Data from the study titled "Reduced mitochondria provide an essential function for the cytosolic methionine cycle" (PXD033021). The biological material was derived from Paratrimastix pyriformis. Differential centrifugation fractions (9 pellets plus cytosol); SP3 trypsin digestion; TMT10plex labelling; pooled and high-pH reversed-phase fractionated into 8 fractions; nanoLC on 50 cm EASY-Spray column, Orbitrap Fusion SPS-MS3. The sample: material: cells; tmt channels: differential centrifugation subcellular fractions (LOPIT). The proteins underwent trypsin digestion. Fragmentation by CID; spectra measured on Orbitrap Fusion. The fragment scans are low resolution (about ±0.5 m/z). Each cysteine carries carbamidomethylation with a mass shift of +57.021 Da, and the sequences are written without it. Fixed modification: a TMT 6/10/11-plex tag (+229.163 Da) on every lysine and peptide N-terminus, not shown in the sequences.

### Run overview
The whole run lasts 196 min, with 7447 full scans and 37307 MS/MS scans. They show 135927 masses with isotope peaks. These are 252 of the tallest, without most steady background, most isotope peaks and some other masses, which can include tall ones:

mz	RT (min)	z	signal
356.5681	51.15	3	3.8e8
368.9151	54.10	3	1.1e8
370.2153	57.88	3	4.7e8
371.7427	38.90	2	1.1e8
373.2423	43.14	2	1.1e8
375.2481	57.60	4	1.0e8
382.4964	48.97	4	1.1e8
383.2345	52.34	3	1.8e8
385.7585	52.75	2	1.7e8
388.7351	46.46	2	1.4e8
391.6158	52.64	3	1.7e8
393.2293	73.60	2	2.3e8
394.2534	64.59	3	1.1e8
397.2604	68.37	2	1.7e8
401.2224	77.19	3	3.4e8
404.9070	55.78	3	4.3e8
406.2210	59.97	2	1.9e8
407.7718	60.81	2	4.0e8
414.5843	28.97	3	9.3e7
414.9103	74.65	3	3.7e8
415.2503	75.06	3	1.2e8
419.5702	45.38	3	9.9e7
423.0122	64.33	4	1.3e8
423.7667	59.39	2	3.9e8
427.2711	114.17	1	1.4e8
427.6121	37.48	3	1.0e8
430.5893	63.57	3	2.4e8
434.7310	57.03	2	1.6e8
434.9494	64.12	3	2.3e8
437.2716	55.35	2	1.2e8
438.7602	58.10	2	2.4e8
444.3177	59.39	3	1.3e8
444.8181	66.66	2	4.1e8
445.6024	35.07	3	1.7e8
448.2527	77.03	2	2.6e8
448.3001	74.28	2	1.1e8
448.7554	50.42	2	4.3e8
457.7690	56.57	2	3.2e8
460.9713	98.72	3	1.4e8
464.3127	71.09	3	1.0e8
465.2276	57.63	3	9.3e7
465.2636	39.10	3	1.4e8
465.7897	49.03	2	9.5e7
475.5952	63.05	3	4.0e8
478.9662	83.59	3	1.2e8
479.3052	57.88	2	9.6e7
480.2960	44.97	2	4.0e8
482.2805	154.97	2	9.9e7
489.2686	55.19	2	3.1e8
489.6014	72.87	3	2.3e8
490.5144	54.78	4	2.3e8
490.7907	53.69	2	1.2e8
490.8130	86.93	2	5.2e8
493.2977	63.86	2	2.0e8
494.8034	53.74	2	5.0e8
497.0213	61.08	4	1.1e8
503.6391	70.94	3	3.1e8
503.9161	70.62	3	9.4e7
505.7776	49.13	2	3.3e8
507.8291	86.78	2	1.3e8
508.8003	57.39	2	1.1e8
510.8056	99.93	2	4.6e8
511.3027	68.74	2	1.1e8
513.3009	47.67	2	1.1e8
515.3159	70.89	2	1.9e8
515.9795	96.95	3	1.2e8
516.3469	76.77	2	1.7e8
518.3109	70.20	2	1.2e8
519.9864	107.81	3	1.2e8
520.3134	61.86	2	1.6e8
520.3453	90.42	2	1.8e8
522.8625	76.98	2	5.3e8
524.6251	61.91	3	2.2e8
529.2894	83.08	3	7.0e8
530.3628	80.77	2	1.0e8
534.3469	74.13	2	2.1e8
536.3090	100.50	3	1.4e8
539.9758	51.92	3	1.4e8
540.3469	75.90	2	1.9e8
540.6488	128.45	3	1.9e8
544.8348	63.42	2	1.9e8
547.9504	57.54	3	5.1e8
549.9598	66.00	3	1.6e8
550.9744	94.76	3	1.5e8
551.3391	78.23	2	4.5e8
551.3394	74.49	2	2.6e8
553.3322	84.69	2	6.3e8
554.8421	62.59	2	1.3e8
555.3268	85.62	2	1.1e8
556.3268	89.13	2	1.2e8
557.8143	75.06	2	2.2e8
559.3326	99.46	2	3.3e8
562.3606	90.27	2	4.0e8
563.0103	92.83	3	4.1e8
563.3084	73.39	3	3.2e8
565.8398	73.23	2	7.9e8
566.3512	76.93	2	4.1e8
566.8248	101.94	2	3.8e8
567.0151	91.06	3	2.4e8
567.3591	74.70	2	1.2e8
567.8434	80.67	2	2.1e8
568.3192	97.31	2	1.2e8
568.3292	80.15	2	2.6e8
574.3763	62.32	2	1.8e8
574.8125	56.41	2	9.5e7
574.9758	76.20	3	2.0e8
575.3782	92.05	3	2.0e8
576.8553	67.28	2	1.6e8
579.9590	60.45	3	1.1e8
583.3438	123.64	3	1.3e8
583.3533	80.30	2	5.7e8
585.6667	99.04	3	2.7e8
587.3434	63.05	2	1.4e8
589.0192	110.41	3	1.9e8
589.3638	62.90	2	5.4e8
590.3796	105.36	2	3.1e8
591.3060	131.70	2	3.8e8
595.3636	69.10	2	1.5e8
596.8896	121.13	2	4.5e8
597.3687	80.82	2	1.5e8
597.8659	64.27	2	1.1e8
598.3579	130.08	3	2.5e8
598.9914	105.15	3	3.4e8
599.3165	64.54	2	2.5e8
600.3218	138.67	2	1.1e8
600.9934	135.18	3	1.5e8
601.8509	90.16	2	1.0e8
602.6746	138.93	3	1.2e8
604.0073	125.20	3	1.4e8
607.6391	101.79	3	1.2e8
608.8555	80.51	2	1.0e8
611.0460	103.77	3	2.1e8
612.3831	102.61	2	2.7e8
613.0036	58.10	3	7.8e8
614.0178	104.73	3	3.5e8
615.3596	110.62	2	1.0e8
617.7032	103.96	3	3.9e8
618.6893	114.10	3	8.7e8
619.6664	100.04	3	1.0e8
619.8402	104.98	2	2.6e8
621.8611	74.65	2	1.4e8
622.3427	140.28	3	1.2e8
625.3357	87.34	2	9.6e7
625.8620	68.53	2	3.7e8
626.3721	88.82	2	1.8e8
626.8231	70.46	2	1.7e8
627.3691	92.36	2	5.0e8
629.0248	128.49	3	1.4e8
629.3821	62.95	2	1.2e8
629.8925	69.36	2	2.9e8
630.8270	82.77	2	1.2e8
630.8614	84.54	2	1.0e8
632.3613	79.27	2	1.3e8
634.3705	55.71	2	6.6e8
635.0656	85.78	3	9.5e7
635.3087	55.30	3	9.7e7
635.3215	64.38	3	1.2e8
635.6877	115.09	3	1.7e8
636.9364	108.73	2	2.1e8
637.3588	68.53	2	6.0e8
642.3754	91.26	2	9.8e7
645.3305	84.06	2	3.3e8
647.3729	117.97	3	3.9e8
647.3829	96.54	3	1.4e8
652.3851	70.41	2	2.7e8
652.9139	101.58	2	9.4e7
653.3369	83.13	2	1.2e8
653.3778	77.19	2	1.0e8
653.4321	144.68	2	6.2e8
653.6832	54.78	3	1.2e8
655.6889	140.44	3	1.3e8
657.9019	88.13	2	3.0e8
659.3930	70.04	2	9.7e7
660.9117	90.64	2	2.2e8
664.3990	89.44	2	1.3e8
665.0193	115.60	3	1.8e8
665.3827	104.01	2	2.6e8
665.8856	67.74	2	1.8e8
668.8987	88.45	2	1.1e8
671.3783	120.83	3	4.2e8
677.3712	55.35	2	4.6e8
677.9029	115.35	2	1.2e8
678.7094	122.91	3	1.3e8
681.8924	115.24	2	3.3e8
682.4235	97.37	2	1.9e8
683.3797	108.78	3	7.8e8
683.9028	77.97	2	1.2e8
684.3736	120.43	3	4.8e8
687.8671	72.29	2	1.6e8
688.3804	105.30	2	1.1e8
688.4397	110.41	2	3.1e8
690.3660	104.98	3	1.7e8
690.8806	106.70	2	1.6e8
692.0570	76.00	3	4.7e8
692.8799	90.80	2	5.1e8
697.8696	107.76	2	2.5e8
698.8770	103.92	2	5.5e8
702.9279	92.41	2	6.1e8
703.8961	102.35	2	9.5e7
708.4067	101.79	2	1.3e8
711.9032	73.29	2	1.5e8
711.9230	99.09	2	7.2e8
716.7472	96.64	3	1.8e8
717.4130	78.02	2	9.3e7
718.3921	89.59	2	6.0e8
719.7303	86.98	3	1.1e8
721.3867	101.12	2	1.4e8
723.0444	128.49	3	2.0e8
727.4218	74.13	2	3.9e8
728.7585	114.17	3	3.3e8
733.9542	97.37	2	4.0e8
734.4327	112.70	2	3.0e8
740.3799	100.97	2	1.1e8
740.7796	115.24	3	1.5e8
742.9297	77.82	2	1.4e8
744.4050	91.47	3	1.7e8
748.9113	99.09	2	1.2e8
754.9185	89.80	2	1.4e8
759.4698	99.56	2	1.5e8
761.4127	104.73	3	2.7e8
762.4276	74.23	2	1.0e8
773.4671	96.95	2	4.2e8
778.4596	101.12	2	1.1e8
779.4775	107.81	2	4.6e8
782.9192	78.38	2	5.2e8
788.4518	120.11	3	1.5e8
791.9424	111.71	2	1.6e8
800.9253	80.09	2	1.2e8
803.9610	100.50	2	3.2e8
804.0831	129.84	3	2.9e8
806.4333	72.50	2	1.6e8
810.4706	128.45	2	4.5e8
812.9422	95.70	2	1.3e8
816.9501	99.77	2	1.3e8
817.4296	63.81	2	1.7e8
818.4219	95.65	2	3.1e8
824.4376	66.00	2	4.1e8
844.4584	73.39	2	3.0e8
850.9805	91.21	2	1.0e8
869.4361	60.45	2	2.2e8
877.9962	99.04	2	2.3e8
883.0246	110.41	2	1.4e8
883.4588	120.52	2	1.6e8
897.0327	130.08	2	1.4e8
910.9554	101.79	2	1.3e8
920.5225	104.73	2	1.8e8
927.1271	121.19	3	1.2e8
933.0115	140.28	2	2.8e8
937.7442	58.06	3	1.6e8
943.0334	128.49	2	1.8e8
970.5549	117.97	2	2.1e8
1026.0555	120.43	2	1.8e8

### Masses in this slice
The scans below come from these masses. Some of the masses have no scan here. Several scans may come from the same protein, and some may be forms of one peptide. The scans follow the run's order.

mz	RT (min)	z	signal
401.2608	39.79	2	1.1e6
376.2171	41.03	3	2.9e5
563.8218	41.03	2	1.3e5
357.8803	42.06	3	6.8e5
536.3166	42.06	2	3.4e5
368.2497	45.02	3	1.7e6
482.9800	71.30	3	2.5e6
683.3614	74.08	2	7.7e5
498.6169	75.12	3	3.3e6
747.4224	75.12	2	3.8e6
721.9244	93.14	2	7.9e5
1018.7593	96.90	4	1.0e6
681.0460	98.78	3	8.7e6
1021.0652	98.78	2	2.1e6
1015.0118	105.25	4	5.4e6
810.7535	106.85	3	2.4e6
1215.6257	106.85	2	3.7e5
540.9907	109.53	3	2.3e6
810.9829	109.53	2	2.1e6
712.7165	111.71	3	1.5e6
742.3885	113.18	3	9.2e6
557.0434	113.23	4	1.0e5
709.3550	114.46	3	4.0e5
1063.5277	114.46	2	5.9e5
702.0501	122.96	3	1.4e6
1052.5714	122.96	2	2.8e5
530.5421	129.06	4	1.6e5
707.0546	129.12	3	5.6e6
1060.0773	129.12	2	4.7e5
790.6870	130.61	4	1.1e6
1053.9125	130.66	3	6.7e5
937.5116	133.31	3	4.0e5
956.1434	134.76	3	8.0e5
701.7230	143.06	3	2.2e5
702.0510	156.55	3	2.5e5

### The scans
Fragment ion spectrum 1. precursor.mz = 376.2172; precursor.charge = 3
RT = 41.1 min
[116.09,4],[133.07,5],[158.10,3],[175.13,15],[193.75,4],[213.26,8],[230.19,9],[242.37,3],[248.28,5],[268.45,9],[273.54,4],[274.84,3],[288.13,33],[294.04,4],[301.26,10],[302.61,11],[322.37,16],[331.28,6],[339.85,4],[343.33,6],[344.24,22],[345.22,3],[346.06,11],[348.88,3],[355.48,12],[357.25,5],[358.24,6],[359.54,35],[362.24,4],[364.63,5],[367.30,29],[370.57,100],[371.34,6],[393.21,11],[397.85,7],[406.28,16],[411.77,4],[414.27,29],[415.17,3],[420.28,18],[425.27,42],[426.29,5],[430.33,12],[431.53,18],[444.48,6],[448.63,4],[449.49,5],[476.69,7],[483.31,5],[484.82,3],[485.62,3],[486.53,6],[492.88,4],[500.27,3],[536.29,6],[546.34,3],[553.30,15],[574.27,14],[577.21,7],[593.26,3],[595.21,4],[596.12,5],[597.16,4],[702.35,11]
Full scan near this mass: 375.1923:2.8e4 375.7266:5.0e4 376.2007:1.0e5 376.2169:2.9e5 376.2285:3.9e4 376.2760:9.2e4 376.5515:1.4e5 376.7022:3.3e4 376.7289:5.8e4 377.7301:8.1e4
Peak labels:
ion	m/z
precursor-H2O+++	370.57
y3+	425.27
y2+	288.13
b2+	414.27
b5++	420.28
y4+	553.30
y1+	175.13
b3+	574.27
b4+	702.35
b1+	301.26
y3++	213.26
y5++	357.25
y3+ isotope	426.29
y1-NH3+	158.10
b2+ isotope	415.17
a3+	546.34
Plausible peptides: {"ALCQHLR": "99%"}

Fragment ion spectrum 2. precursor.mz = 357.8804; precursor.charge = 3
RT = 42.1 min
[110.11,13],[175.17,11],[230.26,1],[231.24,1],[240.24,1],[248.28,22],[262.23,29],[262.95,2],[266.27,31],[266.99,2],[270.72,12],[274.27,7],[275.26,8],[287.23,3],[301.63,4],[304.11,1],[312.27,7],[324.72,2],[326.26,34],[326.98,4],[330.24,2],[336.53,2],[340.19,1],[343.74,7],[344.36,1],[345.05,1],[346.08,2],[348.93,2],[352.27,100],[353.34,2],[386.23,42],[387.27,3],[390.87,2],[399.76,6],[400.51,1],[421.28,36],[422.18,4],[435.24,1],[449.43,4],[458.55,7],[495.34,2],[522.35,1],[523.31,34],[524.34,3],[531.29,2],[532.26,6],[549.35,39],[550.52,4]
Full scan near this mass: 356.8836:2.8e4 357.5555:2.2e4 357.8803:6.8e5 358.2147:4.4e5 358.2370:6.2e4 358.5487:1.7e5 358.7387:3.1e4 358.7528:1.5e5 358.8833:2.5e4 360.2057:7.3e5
Peak labels:
ion	m/z
precursor-H2O+++	352.27
b2+	386.23
y4+	549.35
y3+	421.28
b4++	326.26
b3+	523.31
b3++	262.23
imm H	110.11
y1+	175.17
y4++	275.26
y5++	343.74
y2+	274.27
b5++	399.76
y3+ isotope	422.18
y4+ isotope	550.52
b6++	449.43
b3+ isotope	524.34
b1+	287.23
b2+ isotope	387.27
Plausible peptides: {"GVHQFVR": "99%"}

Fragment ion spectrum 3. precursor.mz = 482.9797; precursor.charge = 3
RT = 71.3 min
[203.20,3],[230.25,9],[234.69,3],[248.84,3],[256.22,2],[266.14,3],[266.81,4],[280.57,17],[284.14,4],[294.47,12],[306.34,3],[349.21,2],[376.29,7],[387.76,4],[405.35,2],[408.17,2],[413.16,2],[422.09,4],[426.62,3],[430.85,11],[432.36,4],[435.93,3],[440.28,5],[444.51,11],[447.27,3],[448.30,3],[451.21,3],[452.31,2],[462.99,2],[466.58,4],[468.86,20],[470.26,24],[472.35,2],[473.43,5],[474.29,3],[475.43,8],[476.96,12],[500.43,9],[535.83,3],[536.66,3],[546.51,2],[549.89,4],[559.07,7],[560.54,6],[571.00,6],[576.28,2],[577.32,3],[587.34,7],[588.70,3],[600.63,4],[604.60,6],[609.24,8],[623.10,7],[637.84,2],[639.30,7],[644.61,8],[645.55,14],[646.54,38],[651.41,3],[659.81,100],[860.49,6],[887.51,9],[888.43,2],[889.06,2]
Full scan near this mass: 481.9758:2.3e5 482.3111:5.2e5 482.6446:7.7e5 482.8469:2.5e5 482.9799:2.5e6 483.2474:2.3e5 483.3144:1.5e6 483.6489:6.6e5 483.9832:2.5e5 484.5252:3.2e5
Peak labels:
ion	m/z
a2+	646.54
y3++	280.57
precursor-H2O+++	476.96
b1++	294.47
b4++	444.51
y6++	430.85
b4+	887.51
y1+	376.29
b1+	587.34
y6+	860.49
y2+	473.43
b4+ isotope	888.43
Plausible peptides: {"KSVNSPK": "20%", "GEKNIAK": "10%"}
More than one peptide fits the precursor and some of the fragments.

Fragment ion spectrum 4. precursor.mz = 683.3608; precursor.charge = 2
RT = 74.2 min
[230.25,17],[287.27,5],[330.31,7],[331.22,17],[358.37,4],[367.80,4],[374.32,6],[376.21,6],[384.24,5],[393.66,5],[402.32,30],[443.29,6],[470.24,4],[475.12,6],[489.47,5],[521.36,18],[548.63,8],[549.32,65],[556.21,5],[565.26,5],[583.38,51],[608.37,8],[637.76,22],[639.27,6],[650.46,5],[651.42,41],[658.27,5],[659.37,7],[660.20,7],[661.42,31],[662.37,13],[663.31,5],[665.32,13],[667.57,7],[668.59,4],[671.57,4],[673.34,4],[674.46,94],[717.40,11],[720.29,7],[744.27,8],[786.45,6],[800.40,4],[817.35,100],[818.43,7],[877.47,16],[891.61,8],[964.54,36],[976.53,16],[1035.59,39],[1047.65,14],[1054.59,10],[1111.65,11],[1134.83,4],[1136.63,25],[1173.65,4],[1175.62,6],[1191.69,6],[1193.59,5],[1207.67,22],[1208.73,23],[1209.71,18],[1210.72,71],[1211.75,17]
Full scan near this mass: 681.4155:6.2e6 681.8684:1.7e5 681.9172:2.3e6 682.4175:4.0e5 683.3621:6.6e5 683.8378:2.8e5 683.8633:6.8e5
Peak labels:
ion	m/z
y8+	817.35
precursor-H2O++	674.46
b3+	549.32
y10+	1035.59
y9+	964.54
b2+	402.32
a3+	521.36
b1+	331.22
b6+	877.47
b7+	976.53
b8+	1047.65
b5+	717.40
y7+	720.29
y8+ isotope	818.43
a2+	374.32
b10+	1191.69
b2-H2O+	384.24
b10-H2O+	1173.65
y8-NH3+	800.40
Plausible peptides: {"TAFPACVASGR": "99%"}

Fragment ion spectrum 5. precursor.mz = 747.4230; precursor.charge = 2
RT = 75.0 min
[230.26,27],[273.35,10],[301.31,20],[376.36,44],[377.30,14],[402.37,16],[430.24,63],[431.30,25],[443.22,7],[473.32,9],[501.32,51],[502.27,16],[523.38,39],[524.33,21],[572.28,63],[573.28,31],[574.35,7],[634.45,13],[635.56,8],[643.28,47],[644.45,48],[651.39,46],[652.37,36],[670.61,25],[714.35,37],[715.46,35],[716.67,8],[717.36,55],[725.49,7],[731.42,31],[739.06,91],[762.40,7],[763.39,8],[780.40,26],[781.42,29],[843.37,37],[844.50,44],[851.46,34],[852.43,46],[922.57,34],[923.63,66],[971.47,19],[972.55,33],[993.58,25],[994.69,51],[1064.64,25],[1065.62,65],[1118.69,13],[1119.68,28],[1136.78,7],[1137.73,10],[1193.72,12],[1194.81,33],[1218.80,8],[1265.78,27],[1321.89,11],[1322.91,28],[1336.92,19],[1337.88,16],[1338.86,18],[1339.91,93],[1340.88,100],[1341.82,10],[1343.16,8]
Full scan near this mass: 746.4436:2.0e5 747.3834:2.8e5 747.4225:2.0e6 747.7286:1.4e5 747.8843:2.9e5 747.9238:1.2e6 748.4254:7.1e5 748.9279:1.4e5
Peak labels:
ion	m/z
b2+	430.24
b4+	572.28
b3+	501.32
b5+	643.28
y3+	651.39
y1+	376.36
y2+	523.38
b6+	714.35
b7+	843.37
y5+	851.46
y6+	922.57
b4+ isotope	573.28
y4+	780.40
b2+ isotope	431.30
y8+	1064.64
y7+	993.58
b1+	301.31
b8+	971.47
b3+ isotope	502.27
a2+	402.37
y1+ isotope	377.30
b9+	1118.69
y3-NH3+	634.45
y9+	1193.72
a3+	473.32
y4-NH3+	763.39
y4-H2O+	762.40
Plausible peptides: {"AQ(deam)AAAAEQFK": "99%"}

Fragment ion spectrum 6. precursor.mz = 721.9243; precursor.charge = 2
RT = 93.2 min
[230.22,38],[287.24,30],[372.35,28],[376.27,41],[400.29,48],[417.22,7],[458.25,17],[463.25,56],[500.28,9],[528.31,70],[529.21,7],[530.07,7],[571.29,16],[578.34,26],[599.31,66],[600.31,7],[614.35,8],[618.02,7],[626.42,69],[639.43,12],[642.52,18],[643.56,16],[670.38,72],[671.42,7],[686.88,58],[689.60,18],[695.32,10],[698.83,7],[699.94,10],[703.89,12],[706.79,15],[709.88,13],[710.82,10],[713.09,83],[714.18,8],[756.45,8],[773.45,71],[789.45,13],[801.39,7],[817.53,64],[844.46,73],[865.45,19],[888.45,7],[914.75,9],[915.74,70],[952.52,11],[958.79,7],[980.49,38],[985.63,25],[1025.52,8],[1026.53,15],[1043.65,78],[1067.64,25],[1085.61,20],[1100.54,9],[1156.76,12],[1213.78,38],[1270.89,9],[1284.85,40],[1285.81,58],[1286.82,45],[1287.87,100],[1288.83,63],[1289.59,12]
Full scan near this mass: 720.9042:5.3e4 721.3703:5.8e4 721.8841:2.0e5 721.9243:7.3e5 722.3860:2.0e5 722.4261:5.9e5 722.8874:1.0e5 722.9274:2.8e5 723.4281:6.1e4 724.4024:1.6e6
Peak labels:
ion	m/z
precursor-H2O++	713.09
y7+	1043.65
y5+	844.46
b5+	670.38
y4+	773.45
b3+	528.31
y3+	626.42
b4+	599.31
b6+	817.53
y2+	463.25
b2+	400.29
y1+	376.27
b7+	980.49
b1+	287.24
a2+	372.35
b8+	1067.64
y6++	458.25
y7-NH3+	1026.53
a6+	789.45
y8+	1156.76
a7+	952.52
a3+	500.28
y7-H2O+	1025.52
y4-NH3+	756.45
b4+ isotope	600.31
b3+ isotope	529.21
b5+ isotope	671.42
Plausible peptides: {"GIQAAFYSK": "99%"}

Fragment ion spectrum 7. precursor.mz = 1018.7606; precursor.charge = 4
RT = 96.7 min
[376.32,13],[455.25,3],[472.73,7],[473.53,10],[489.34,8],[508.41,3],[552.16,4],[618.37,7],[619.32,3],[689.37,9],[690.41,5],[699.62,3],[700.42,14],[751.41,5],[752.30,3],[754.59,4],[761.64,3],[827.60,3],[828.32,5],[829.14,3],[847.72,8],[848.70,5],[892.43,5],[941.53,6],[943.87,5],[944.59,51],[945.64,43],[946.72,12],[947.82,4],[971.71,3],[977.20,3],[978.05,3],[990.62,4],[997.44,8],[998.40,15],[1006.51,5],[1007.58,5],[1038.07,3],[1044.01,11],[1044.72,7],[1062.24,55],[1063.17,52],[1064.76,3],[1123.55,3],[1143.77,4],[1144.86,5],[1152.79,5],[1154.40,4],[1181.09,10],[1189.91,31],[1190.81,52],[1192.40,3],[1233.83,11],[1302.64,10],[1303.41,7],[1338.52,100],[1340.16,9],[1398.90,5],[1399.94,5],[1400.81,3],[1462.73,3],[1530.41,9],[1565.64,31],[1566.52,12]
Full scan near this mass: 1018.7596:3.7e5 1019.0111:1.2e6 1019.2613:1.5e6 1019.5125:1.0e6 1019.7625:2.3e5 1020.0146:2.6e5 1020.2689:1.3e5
Peak labels:
ion	m/z
b14++	1062.24
y7+	944.59
b17++	1189.91
y1+	376.32
y4+	689.37
y6+ or y17++	847.72
b13++	997.44
y2+	489.34
y3+	618.37
y13+	1398.90
y13+ isotope	1399.94
y4+ isotope	690.41
y10+	1143.77
y8++	508.41
y3+ isotope	619.32
b3-H2O+	827.60
y28++	1462.73
Plausible peptides: {"KEESESEDDM(ox)PELEPSAPGAAPASGAAPSAAELK": "90%"}

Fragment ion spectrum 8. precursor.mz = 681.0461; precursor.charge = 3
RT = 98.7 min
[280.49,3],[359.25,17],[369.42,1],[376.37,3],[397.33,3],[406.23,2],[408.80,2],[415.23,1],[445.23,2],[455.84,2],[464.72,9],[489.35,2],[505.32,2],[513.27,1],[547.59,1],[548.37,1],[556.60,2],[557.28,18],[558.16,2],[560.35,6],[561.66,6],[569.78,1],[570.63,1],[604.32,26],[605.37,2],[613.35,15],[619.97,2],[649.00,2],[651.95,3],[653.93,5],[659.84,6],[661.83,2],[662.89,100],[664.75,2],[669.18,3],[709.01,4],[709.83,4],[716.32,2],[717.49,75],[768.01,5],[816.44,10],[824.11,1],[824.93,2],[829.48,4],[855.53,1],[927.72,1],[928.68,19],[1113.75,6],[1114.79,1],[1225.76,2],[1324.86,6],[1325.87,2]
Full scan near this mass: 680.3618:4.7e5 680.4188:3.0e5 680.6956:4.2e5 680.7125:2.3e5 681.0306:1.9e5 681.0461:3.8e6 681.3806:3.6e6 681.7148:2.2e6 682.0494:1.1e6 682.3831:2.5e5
Peak labels:
ion	m/z
b11++	662.89
y4+	717.49
b10-H2O++	604.32
b7+	928.68
y8++ or b9++	557.28
y4++ or y1-NH3+	359.25
b10++	613.35
y5+	816.44
b7++	464.72
b11+	1324.86
y8+	1113.75
b11-H2O++	653.93
b6+	829.48
y1+	376.37
b7-H2O++	455.84
y5++	408.80
b10+	1225.76
b11+ isotope	1325.87
y8+ isotope	1114.79
Plausible peptides: {"SQPGTEVPSLVPDEK": "99%"}

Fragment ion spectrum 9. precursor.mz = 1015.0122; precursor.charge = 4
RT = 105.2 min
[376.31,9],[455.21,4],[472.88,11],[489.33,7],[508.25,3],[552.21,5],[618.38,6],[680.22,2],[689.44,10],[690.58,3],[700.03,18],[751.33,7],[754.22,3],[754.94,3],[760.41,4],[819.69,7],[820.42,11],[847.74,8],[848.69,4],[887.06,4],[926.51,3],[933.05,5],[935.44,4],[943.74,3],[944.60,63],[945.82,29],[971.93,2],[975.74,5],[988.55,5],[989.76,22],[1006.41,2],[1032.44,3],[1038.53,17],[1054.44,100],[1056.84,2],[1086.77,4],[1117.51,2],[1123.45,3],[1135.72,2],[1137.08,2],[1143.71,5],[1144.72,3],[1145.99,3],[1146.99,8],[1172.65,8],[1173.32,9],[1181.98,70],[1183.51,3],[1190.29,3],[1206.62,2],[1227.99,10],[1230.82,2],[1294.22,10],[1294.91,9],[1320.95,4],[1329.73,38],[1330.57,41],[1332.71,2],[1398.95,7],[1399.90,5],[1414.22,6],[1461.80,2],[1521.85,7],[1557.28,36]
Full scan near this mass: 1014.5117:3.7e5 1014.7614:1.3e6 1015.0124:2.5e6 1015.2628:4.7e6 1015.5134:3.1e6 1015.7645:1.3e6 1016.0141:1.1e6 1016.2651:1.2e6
Peak labels:
ion	m/z
b14++	1054.44
b17++	1181.98
y7+	944.60
b21++	1329.73
b13++	989.76
y13++	700.03
y7++	472.88
y4+	689.44
b20++	1294.22
y1+	376.31
b17-H2O++	1172.65
y13+	1398.95
y2+	489.33
y3+	618.38
y10+	1143.71
b12++	933.05
y20++	975.74
y13+ isotope	1399.90
y9+	1086.77
y5+	760.41
y4+ isotope	690.58
y10+ isotope	1144.72
y26++	1332.71
y11+	1230.82
Plausible peptides: {"KEESESEDDMPELEPSAPGAAPASGAAPSAAELK isolated at M+1": "99%"}

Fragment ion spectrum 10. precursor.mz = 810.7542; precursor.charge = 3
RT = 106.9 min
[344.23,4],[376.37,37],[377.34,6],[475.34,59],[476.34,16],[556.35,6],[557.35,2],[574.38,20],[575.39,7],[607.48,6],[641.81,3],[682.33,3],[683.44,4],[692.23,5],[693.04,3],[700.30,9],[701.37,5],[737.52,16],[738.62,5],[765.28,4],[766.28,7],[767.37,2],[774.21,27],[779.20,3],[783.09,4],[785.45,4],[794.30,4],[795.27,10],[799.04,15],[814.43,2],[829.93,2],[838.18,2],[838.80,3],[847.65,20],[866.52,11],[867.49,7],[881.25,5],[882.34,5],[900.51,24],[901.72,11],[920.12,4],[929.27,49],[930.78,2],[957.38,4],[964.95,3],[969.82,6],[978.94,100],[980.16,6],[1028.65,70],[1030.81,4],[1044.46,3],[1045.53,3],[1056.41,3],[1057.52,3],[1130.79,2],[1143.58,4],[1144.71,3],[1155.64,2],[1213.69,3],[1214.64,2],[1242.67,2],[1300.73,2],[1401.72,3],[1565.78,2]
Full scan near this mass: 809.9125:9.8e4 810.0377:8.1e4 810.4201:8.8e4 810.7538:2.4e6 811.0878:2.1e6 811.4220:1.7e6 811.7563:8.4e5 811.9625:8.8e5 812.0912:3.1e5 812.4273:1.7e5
Peak labels:
ion	m/z
b16++	978.94
y2+	475.34
b15++	929.27
y1+	376.37
b13-H2O++	774.21
b7+	900.51
b14++	847.65
y3+	574.38
y2+ isotope	476.34
y4+	737.52
y5+	866.52
b5+	700.30
y3+ isotope	575.39
y5+ isotope	867.49
b10++	607.48
y1+ isotope	377.34
b3+	556.35
y4+ isotope	738.62
b5-NH3+	683.44
b1+	344.23
b15-H2O++	920.12
b13++	783.09
a6+	785.45
b11-H2O++	641.81
b10+	1213.69
b5-H2O+	682.33
b12+	1401.72
b10+ isotope	1214.64
b3+ isotope	557.35
Plausible peptides: {"NPDGSISPDTSTYEYVVK": "99%"}

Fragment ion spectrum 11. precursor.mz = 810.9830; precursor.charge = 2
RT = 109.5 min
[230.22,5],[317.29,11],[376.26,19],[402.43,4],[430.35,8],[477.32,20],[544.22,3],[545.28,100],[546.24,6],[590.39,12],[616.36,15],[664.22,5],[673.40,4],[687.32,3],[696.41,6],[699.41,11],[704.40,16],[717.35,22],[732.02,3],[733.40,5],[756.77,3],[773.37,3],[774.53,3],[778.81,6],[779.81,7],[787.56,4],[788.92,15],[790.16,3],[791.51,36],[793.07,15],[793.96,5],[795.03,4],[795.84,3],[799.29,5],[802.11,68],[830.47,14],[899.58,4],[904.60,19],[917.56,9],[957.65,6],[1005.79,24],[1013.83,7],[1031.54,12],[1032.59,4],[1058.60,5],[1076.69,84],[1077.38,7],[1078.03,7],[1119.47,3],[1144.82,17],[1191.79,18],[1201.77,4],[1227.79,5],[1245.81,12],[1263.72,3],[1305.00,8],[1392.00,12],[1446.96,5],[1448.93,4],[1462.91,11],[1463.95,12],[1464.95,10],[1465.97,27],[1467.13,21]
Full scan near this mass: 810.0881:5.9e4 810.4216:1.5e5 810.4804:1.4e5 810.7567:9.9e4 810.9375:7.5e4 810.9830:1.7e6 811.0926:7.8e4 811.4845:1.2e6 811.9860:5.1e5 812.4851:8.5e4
Peak labels:
ion	m/z
b3+	545.28
y8+	1076.69
precursor-H2O++	802.11
y5+	791.51
y7+	1005.79
b5+	717.35
y2+	477.32
y6+	904.60
y1+	376.26
y9+	1191.79
b9+	1144.82
y4+	704.40
b4+	616.36
b6+	830.47
y3+	590.39
b10+	1245.81
b8+	1031.54
b1+	317.29
b5-H2O+	699.41
b7+	917.56
b2+	430.35
b3+ isotope	546.24
y8-H2O+	1058.60
b10-H2O+	1227.79
b7-H2O+	899.58
b8+ isotope	1032.59
a2+	402.43
Plausible peptides: {"SLDATLSNLTK": "99%"}

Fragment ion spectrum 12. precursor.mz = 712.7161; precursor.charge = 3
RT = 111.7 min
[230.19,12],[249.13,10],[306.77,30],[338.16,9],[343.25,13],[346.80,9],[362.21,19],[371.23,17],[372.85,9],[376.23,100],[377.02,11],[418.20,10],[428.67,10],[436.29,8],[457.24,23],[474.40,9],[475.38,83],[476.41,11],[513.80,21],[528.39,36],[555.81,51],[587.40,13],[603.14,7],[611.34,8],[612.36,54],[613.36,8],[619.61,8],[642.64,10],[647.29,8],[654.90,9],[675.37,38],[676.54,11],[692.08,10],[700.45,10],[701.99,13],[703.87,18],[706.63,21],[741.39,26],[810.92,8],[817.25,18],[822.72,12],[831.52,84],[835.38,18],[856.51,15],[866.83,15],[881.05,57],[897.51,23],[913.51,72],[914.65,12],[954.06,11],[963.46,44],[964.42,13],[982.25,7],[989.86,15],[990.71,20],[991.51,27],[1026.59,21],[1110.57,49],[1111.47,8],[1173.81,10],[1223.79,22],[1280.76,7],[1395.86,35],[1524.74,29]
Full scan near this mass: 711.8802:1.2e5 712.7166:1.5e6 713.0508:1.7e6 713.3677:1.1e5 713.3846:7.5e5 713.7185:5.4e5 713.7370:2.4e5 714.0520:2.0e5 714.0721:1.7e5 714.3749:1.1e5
Peak labels:
ion	m/z
y1+	376.23
b12++	831.52
y2+	475.38
y6+	913.51
b13++	881.05
y3+ or b8++	612.36
b7++	555.81
b7+	1110.57
b6+	963.46
b4+	675.37
b3+	528.39
b10+	1395.86
y3++	306.77
b11+	1524.74
y4+	741.39
y6++ or y2-H2O+	457.24
y13++	897.51
b8+	1223.79
y7+	1026.59
y7++	513.80
b5+	835.38
y4++	371.23
y5+	856.51
b6+ isotope	964.42
b1+	343.25
y8++	587.40
y6+ isotope	914.65
b4+ isotope	676.54
y2+ isotope	476.41
y5++ or y9-H2O+++	428.67
b5++	418.20
b7+ isotope	1111.47
a4+	647.29
b9+	1280.76
b8-H2O++	603.14
Plausible peptides: {"IGQFCQFLGDEHVK": "99%"}

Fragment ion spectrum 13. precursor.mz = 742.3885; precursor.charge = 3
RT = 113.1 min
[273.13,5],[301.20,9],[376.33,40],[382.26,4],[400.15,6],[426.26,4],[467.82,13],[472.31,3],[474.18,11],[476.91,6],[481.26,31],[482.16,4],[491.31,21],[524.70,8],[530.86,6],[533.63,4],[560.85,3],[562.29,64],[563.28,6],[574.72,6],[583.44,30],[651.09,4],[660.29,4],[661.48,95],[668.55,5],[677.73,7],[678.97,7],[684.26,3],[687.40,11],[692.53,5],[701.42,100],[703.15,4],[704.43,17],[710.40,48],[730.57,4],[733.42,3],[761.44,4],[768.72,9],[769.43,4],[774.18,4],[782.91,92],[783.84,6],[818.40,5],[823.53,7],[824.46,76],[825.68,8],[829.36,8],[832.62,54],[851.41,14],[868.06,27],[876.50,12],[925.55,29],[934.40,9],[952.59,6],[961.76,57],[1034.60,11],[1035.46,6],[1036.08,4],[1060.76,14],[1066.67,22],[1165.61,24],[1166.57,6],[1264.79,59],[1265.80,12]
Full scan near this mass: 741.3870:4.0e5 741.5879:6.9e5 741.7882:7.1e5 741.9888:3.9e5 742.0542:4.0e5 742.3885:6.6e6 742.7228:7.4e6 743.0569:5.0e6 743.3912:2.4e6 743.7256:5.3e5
Peak labels:
ion	m/z
b10++	701.42
y4+	661.48
b11++	782.91
y5+	824.46
y3+	562.29
b9+	1264.79
y6+	961.76
b12++	832.62
y1+	376.33
y6++	481.26
b8++	583.44
b8+	1165.61
b7+	1066.67
y2+	491.31
b4+	704.43
b5+	851.41
y7+	1060.76
b9+ isotope	1265.80
y13++	876.50
b2+	474.18
b6-H2O+ or y14++	934.40
b7-H2O++	524.70
y10-H2O++	678.97
y7++	530.86
b6+	952.59
b8+ isotope	1166.57
y3+ isotope	563.28
b10-H2O++	692.53
y11++	761.44
Plausible peptides: {"EDTEFTNVVHYVADK": "99%"}

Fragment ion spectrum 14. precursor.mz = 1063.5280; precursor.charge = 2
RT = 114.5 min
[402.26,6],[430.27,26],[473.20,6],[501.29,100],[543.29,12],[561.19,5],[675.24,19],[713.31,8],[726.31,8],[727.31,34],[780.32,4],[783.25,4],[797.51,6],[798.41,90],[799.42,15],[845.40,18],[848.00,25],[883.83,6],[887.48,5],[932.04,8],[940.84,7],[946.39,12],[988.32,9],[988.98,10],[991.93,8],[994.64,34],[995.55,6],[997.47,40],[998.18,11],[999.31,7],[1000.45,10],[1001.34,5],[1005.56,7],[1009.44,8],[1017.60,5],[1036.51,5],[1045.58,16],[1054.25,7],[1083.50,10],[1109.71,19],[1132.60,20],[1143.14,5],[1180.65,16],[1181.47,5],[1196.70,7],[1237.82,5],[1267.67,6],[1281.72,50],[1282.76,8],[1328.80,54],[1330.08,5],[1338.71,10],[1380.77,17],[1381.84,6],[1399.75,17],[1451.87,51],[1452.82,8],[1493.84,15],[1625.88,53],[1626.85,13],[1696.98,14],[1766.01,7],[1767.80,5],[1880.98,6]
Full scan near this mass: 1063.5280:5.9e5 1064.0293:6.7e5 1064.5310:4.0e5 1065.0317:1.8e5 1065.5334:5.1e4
Peak labels:
ion	m/z
b3+	501.29
b6+	798.41
y13+	1328.80
y16+	1625.88
b13+	1451.87
b11+	1281.72
b5+	727.31
b8+	994.64
b2+	430.27
y11+	1132.60
b9+	1109.71
y6+	675.24
y8+	845.40
y14+	1399.75
b10+	1180.65
b6+ isotope	799.42
y17+	1696.98
y16+ isotope	1626.85
y9+	946.39
y5-H2O+	543.29
b12+	1338.71
y10-NH3+	1000.45
b11+ isotope	1282.76
b13+ isotope	1452.82
b16+	1766.01
a3+	473.20
b17+	1880.98
b8+ isotope	995.55
a2+	402.26
y18+	1767.80
y5+	561.19
y10-NH3+ isotope	1001.34
y10+	1017.60
b10+ isotope	1181.47
b6-H2O+	780.32
Plausible peptides: {"EAAPEAPVDATGLNEADIN": "99%"}

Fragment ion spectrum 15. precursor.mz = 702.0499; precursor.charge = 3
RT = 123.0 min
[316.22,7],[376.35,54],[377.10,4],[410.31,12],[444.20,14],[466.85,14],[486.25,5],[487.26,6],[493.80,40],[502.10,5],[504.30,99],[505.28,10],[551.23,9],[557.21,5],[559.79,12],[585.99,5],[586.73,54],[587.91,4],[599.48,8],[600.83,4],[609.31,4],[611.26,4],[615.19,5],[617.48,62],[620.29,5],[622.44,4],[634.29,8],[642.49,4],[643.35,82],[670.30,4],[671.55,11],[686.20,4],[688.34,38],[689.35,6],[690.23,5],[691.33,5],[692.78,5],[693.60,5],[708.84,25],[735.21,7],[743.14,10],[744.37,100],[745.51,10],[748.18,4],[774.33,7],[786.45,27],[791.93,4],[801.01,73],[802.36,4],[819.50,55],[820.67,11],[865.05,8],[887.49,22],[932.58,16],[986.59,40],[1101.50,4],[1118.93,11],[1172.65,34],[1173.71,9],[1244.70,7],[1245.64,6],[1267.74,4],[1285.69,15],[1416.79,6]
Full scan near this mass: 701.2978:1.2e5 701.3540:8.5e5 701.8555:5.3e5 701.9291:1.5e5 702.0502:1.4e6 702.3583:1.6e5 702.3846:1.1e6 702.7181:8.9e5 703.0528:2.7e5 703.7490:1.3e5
Peak labels:
ion	m/z
b12++	744.37
y2+	504.30
b10++	643.35
b13++	801.01
y3+	617.48
y5+	819.50
b9++	586.73
y1+	376.35
b7+	986.59
b7++	493.80
y4+	688.34
b9+	1172.65
b11++	708.84
b6+	887.49
y6+	932.58
b10+	1285.69
b6++	444.20
y6++	466.85
y8++	559.79
y5++	410.31
y4-NH3+	671.55
y5+ isotope	820.67
y2+ isotope	505.28
y12-H2O++	743.14
b9+ isotope	1173.71
b8++	551.23
y3-H2O+	599.48
b10-H2O++	634.29
b5+	774.33
b11+	1416.79
y4+ isotope	689.35
b13-H2O++	791.93
b8+	1101.50
b10-H2O+	1267.74
Plausible peptides: {"ENEGDLVN(deam)AIMALQK": "99%"}

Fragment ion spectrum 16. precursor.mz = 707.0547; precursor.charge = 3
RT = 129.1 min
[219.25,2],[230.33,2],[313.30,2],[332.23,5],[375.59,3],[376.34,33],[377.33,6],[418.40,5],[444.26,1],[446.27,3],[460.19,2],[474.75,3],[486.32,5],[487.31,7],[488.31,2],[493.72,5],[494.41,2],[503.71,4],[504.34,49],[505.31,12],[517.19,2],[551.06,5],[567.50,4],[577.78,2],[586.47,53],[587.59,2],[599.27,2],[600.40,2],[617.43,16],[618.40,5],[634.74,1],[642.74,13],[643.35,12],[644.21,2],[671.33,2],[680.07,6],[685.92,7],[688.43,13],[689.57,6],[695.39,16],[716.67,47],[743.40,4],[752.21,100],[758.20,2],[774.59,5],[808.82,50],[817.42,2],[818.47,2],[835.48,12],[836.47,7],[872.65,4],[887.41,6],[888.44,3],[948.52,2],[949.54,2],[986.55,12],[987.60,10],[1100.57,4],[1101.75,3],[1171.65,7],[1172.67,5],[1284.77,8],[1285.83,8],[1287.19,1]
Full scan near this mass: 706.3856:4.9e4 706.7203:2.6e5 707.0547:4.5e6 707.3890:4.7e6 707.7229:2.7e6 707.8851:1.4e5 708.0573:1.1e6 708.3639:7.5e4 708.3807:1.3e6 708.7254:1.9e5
Against scan 15, the neutral mass is about 15.01 Da heavier. The peaks in common include that scan's b6+, b7+, b7++, b9++, y1+, y2+, y3+ and y4+. Moved by the same mass, divided by the ion's charge: scan 15's b11++ to 716.67, b12++ to 752.21, b13++ to 808.82, y8++ to 567.50.
Peak labels:
ion	m/z
b12++	752.21
b9++	586.47
b13++	808.82
y2+	504.34
b11++	716.67
y1+	376.34
y3+	617.43
b10++	642.74
y4+	688.43
y2+ isotope	505.31
y5+	835.48
b7+	986.55
b10+	1284.77
b10+ isotope	1285.83
y5+ isotope	836.47
b9+	1171.65
y2-NH3+	487.31
y1+ isotope	377.33
b6+	887.41
y4+ isotope	689.57
y2-H2O+	486.32
y3+ isotope	618.40
y5++	418.40
b7++	493.72
b9+ isotope	1172.67
b8+	1100.57
y8++	567.50
b6+ isotope	888.44
b8+ isotope	1101.75
y3-NH3+	600.40
y5-NH3+	818.47
y5-H2O+	817.42
y2-NH3+ isotope	488.31
Plausible peptides: {"ENEGDLVNAIM(ox)ALQK": "99%"}

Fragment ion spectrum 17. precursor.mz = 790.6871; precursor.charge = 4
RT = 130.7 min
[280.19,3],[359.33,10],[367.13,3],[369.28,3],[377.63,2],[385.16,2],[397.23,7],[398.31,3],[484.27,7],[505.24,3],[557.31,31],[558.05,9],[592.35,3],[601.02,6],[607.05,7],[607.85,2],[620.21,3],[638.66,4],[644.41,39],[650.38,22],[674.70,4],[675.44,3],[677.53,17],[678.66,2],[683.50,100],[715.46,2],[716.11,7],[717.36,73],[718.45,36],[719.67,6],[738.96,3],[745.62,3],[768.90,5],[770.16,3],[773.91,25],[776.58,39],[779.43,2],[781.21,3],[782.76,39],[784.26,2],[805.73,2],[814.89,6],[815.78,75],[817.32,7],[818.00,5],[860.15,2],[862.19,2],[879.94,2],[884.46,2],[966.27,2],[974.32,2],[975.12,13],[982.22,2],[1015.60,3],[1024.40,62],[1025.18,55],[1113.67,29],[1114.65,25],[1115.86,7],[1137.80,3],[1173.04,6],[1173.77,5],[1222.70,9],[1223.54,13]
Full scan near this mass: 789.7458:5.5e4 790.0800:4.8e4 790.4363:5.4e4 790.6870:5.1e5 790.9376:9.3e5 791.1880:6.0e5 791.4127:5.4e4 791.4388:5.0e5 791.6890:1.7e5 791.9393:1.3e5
Compared with scan 8, this peptide measures about 1118.60 Da heavier. The peaks in common include scan 8's y4+ and y8+. Moved by the same mass, divided by the ion's charge: scan 8's b7++ to 1024.40 (b15++ here).
Peak labels:
ion	m/z
y4+	717.36
b15++	1024.40
b10++	782.76
y8++	557.31
y8+	1113.67
y8+ isotope	1114.65
y4++ or y1-NH3+	359.33
y2+	505.24
y3+	620.21
Plausible peptides: {"KMPDFSALSQPGTEVPSLVPDEK": "99%"}

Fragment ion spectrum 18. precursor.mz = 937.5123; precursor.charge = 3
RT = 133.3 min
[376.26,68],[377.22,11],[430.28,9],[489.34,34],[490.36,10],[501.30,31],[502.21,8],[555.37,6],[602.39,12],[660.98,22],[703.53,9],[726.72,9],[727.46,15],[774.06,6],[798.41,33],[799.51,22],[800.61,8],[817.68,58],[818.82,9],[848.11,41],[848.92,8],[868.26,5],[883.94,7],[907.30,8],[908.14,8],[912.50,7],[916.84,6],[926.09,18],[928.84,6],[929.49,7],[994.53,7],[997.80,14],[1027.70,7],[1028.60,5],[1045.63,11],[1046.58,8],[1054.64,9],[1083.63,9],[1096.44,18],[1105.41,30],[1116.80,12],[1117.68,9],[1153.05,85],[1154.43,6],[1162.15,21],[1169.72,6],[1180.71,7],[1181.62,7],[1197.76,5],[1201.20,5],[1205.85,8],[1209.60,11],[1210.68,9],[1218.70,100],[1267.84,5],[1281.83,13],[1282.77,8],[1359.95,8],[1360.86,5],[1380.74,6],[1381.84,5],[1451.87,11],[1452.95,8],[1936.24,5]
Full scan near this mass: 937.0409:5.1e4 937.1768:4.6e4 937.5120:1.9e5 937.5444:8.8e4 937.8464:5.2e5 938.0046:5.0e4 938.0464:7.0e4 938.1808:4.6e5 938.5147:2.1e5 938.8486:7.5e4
Relative to scan 14, this peptide measures about 684.47 Da heavier. Recurring here: scan 14's b2+, b3+, b5+, b6+, b8+, b10+ and b13+. Moved by the same mass: that scan's y6+ to 1359.95 (y10+ here).
Peak labels:
ion	m/z
b21-H2O++ or b21-NH3++	1153.05
y1+	376.26
y5+	817.68
b15++	848.11
y2+	489.34
b6+	798.41
b3+	501.30
b20++	1105.41
b12-H2O++	660.98
b5+	727.46
b18++	997.80
y8+	1116.80
y3+	602.39
b22-H2O++ or b22-NH3++	1209.60
y1+ isotope	377.22
y7+	1045.63
b13+	1451.87
y2+ isotope	490.36
b2+	430.28
y5+ isotope	818.82
y8+ isotope	1117.68
b13++	726.72
b19++	1054.64
y4+	703.53
b13+ isotope	1452.95
y10+	1359.95
b3+ isotope	502.21
y7+ isotope	1046.58
b10+	1180.71
b16++	883.94
y7-H2O+	1027.70
b10+ isotope	1181.62
b8+	994.53
b9++	555.37
y10+ isotope	1360.86
Plausible peptides: {"EAAPEAPVDATGLNEADINTLIK": "99%"}

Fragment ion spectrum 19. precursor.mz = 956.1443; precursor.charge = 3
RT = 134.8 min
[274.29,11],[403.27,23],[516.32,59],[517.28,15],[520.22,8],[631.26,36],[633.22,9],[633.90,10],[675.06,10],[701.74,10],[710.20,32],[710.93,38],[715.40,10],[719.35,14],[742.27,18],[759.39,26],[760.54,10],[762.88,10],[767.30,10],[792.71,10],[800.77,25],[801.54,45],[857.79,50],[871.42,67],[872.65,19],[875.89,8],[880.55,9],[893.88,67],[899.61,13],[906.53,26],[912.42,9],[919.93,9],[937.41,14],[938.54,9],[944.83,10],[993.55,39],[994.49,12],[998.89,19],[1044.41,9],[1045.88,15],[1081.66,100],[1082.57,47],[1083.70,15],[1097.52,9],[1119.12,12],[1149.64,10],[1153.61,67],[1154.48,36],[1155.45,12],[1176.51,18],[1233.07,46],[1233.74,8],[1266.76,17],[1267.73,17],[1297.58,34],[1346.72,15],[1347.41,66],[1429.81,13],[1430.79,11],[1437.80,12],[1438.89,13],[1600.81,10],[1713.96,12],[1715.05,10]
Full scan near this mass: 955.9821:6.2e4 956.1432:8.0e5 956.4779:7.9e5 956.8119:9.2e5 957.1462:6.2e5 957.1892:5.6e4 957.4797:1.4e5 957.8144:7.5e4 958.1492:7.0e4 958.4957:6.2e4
Peak labels:
ion	m/z
b8+	1081.66
y15++	893.88
y9+	1153.61
b6+	871.42
y4+ or b3+	516.32
b14++	857.79
b8+ isotope	1082.57
b20++	1233.07
y13++	801.54
y8+	993.55
y5+	631.26
y9+ isotope	1154.48
b21++	1297.58
y6+	759.39
y7+	906.53
y3+	403.27
y17++	998.89
y20++ or b19++	1176.51
y10+	1266.76
y10+ isotope	1267.73
b22++	1346.72
b15++	937.41
b12++	719.35
y11+	1429.81
b12+ isotope	1438.89
b14+	1713.96
y8+ isotope	994.49
b12+	1437.80
y11+ isotope	1430.79
y2+	274.29
b14+ isotope	1715.05
y11++	715.40
y6+ isotope	760.54
b13+	1600.81
b11-H2O++	675.06
Plausible peptides: {"GTQPEEPLPSTAYICSFQDLEVR": "99%"}

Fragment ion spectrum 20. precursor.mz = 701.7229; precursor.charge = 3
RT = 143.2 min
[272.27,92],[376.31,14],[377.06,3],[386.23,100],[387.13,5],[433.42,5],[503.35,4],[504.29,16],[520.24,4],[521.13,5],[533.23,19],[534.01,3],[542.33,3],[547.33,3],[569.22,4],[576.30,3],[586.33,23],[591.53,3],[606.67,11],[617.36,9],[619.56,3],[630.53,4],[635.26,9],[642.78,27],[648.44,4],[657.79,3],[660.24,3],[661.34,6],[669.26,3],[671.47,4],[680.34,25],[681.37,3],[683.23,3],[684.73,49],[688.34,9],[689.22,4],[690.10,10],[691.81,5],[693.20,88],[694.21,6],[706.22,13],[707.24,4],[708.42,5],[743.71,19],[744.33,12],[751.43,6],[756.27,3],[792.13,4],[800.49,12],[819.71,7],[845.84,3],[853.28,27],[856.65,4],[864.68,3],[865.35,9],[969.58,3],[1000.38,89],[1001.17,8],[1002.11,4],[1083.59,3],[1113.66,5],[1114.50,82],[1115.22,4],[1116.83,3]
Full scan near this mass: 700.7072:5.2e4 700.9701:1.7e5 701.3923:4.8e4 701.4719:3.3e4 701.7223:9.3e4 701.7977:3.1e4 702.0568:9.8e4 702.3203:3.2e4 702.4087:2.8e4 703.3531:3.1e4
Against scan 15, this peptide measures about 0.98 Da lighter. Shared peaks include scan 15's b9++, b11++, y1+, y2+, y3+ and y4+.
Peak labels:
ion	m/z
b10++	642.78
b9++	586.33
b12++	743.71
y2+	504.29
y1+	376.31
b13++	800.49
y3+	617.36
y4+	688.34
y12++	751.43
b11++	708.42
y4+ isotope	689.22
b5-H2O+	756.27
Plausible peptides: {"ENEGDLVNAIMALQK": "90%"}

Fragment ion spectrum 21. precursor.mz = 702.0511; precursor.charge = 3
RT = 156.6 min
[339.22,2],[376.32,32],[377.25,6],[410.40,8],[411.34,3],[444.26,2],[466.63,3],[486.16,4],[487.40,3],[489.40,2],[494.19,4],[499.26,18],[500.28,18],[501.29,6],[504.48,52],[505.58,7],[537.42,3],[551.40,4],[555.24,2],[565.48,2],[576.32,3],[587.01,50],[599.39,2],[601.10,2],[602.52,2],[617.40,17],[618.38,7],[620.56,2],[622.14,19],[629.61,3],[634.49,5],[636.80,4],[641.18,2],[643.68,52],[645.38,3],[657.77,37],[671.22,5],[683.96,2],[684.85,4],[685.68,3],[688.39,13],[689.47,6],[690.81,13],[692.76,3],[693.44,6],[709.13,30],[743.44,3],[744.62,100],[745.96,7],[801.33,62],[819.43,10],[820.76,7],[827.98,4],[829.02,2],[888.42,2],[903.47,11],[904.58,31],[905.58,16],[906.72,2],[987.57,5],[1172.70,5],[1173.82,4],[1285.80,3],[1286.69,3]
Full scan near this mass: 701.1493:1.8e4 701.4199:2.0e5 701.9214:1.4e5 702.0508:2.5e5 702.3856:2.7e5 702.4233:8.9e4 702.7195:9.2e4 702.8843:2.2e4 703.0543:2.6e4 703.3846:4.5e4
The same precursor as scan 15, but 34 min later. A modification may sit on another residue here, which would move the fragments between the two sites. The peaks in common include that scan's b11++, b12++, y1+, y2+, y3+, y4+, y5+ and y5++.
Peak labels:
ion	m/z
b12++	744.62
b13++ or y5-H2O+	801.33
y2+	504.48
b10++	643.68
b9++	587.01
y1+	376.32
b11++	709.13
y3+	617.40
y4+	688.39
y5+	819.43
y5++	410.40
y2+ isotope	505.58
y3+ isotope	618.38
y1+ isotope	377.25
y4+ isotope	689.47
b7+	987.57
b9+	1172.70
b9+ isotope	1173.82
b10+	1285.80
b6+	888.42
y3-H2O+	599.39
Plausible peptides: {"EN(deam)EGDLVNAIMALQK": "75%"}

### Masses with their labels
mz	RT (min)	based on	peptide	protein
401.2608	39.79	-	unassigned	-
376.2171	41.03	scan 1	ALCQHLR	Pentatricopeptide repeat domain-containing protein 1 (A0ABQ8UNC0)
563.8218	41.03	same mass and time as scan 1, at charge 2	ALCQHLR	Pentatricopeptide repeat domain-containing protein 1 (A0ABQ8UNC0)
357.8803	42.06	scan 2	GVHQFVR	WASH complex subunit 4 (A0ABQ8UUT7)
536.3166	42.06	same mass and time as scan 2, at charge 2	GVHQFVR	WASH complex subunit 4 (A0ABQ8UUT7)
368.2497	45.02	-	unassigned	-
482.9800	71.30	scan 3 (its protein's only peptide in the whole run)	KSVNSPK (only a guess)	Uncharacterized protein (A0ABQ8U7L5), if the peptide is right (rests on one peptide)
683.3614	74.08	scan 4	TAFPACVASGR	WD40 repeat protein (A0ABQ8UMS2)
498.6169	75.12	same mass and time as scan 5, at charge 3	AQ(deam)AAAAEQFK	Nascent polypeptide-associated complex subunit alpha (A0ABQ8UHE0)
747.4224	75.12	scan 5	AQ(deam)AAAAEQFK	Nascent polypeptide-associated complex subunit alpha (A0ABQ8UHE0)
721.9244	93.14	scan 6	GIQAAFYSK	WASH complex subunit 4 (A0ABQ8UUT7)
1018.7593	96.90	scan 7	KEESESEDDM(ox)PELEPSAPGAAPASGAAPSAAELK	Nascent polypeptide-associated complex subunit alpha (A0ABQ8UHE0)
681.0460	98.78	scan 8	SQPGTEVPSLVPDEK	Nascent polypeptide-associated complex subunit alpha (A0ABQ8UHE0)
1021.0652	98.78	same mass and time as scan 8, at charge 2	SQPGTEVPSLVPDEK	Nascent polypeptide-associated complex subunit alpha (A0ABQ8UHE0)
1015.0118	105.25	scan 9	KEESESEDDMPELEPSAPGAAPASGAAPSAAELK isolated at M+1	Nascent polypeptide-associated complex subunit alpha (A0ABQ8UHE0)
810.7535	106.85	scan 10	NPDGSISPDTSTYEYVVK	Pentatricopeptide repeat domain-containing protein 1 (A0ABQ8UNC0)
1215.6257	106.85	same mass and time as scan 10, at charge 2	NPDGSISPDTSTYEYVVK	Pentatricopeptide repeat domain-containing protein 1 (A0ABQ8UNC0)
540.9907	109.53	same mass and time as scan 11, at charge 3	SLDATLSNLTK	WASH complex subunit 4 (A0ABQ8UUT7)
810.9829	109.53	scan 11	SLDATLSNLTK	WASH complex subunit 4 (A0ABQ8UUT7)
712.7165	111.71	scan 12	IGQFCQFLGDEHVK	WASH complex subunit 4 (A0ABQ8UUT7)
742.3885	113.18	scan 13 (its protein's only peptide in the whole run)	EDTEFTNVVHYVADK	Ubiquitin-fold modifier 1 (A0ABQ8ULT7) (rests on one peptide)
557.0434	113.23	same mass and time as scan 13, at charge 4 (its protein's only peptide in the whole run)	EDTEFTNVVHYVADK	Ubiquitin-fold modifier 1 (A0ABQ8ULT7) (rests on one peptide)
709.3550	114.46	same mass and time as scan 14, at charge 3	EAAPEAPVDATGLNEADIN	Nascent polypeptide-associated complex subunit alpha (A0ABQ8UHE0)
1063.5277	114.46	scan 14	EAAPEAPVDATGLNEADIN	Nascent polypeptide-associated complex subunit alpha (A0ABQ8UHE0)
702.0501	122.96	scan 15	ENEGDLVN(deam)AIMALQK	Nascent polypeptide-associated complex subunit alpha (A0ABQ8UHE0)
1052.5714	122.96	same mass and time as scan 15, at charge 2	ENEGDLVN(deam)AIMALQK	Nascent polypeptide-associated complex subunit alpha (A0ABQ8UHE0)
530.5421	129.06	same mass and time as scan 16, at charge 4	ENEGDLVNAIM(ox)ALQK	Nascent polypeptide-associated complex subunit alpha (A0ABQ8UHE0)
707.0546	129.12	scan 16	ENEGDLVNAIM(ox)ALQK	Nascent polypeptide-associated complex subunit alpha (A0ABQ8UHE0)
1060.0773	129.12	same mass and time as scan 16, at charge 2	ENEGDLVNAIM(ox)ALQK	Nascent polypeptide-associated complex subunit alpha (A0ABQ8UHE0)
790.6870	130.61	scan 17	KMPDFSALSQPGTEVPSLVPDEK	Nascent polypeptide-associated complex subunit alpha (A0ABQ8UHE0)
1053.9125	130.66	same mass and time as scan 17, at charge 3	KMPDFSALSQPGTEVPSLVPDEK	Nascent polypeptide-associated complex subunit alpha (A0ABQ8UHE0)
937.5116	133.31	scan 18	EAAPEAPVDATGLNEADINTLIK	Nascent polypeptide-associated complex subunit alpha (A0ABQ8UHE0)
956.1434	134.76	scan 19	GTQPEEPLPSTAYICSFQDLEVR	WD40 repeat protein (A0ABQ8UMS2)
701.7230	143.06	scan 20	ENEGDLVNAIMALQK	Nascent polypeptide-associated complex subunit alpha (A0ABQ8UHE0)
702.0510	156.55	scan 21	EN(deam)EGDLVNAIMALQK (uncertain)	Nascent polypeptide-associated complex subunit alpha (A0ABQ8UHE0), if the peptide is right

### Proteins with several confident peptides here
- Scans 1 and 10: 2 peptides of Pentatricopeptide repeat domain-containing protein 1 (PAPYR_2893, A0ABQ8UNC0). These scans cover residues 247-271 of its 391 residues.
- Scans 2, 6, 11 and 12: 4 peptides of WASH complex subunit 4 (PAPYR_618, A0ABQ8UUT7). These scans cover residues 496-504, 796-802, 858-871 and 980-990 of its 1177 residues.
- Scans 4 and 19: 2 peptides of WD40 repeat protein (PAPYR_4165, A0ABQ8UMS2). These scans cover residues 171-193 and 778-788 of its 827 residues.
- Scans 5, 7, 8, 9, 14, 15, 16, 17, 18 and 20: 7 peptides of Nascent polypeptide-associated complex subunit alpha (PAPYR_5623, A0ABQ8UHE0). These scans cover residues 20-53, 122-153, 162-184 and 199-213 of its 213 residues. Scan 21 may belong here too.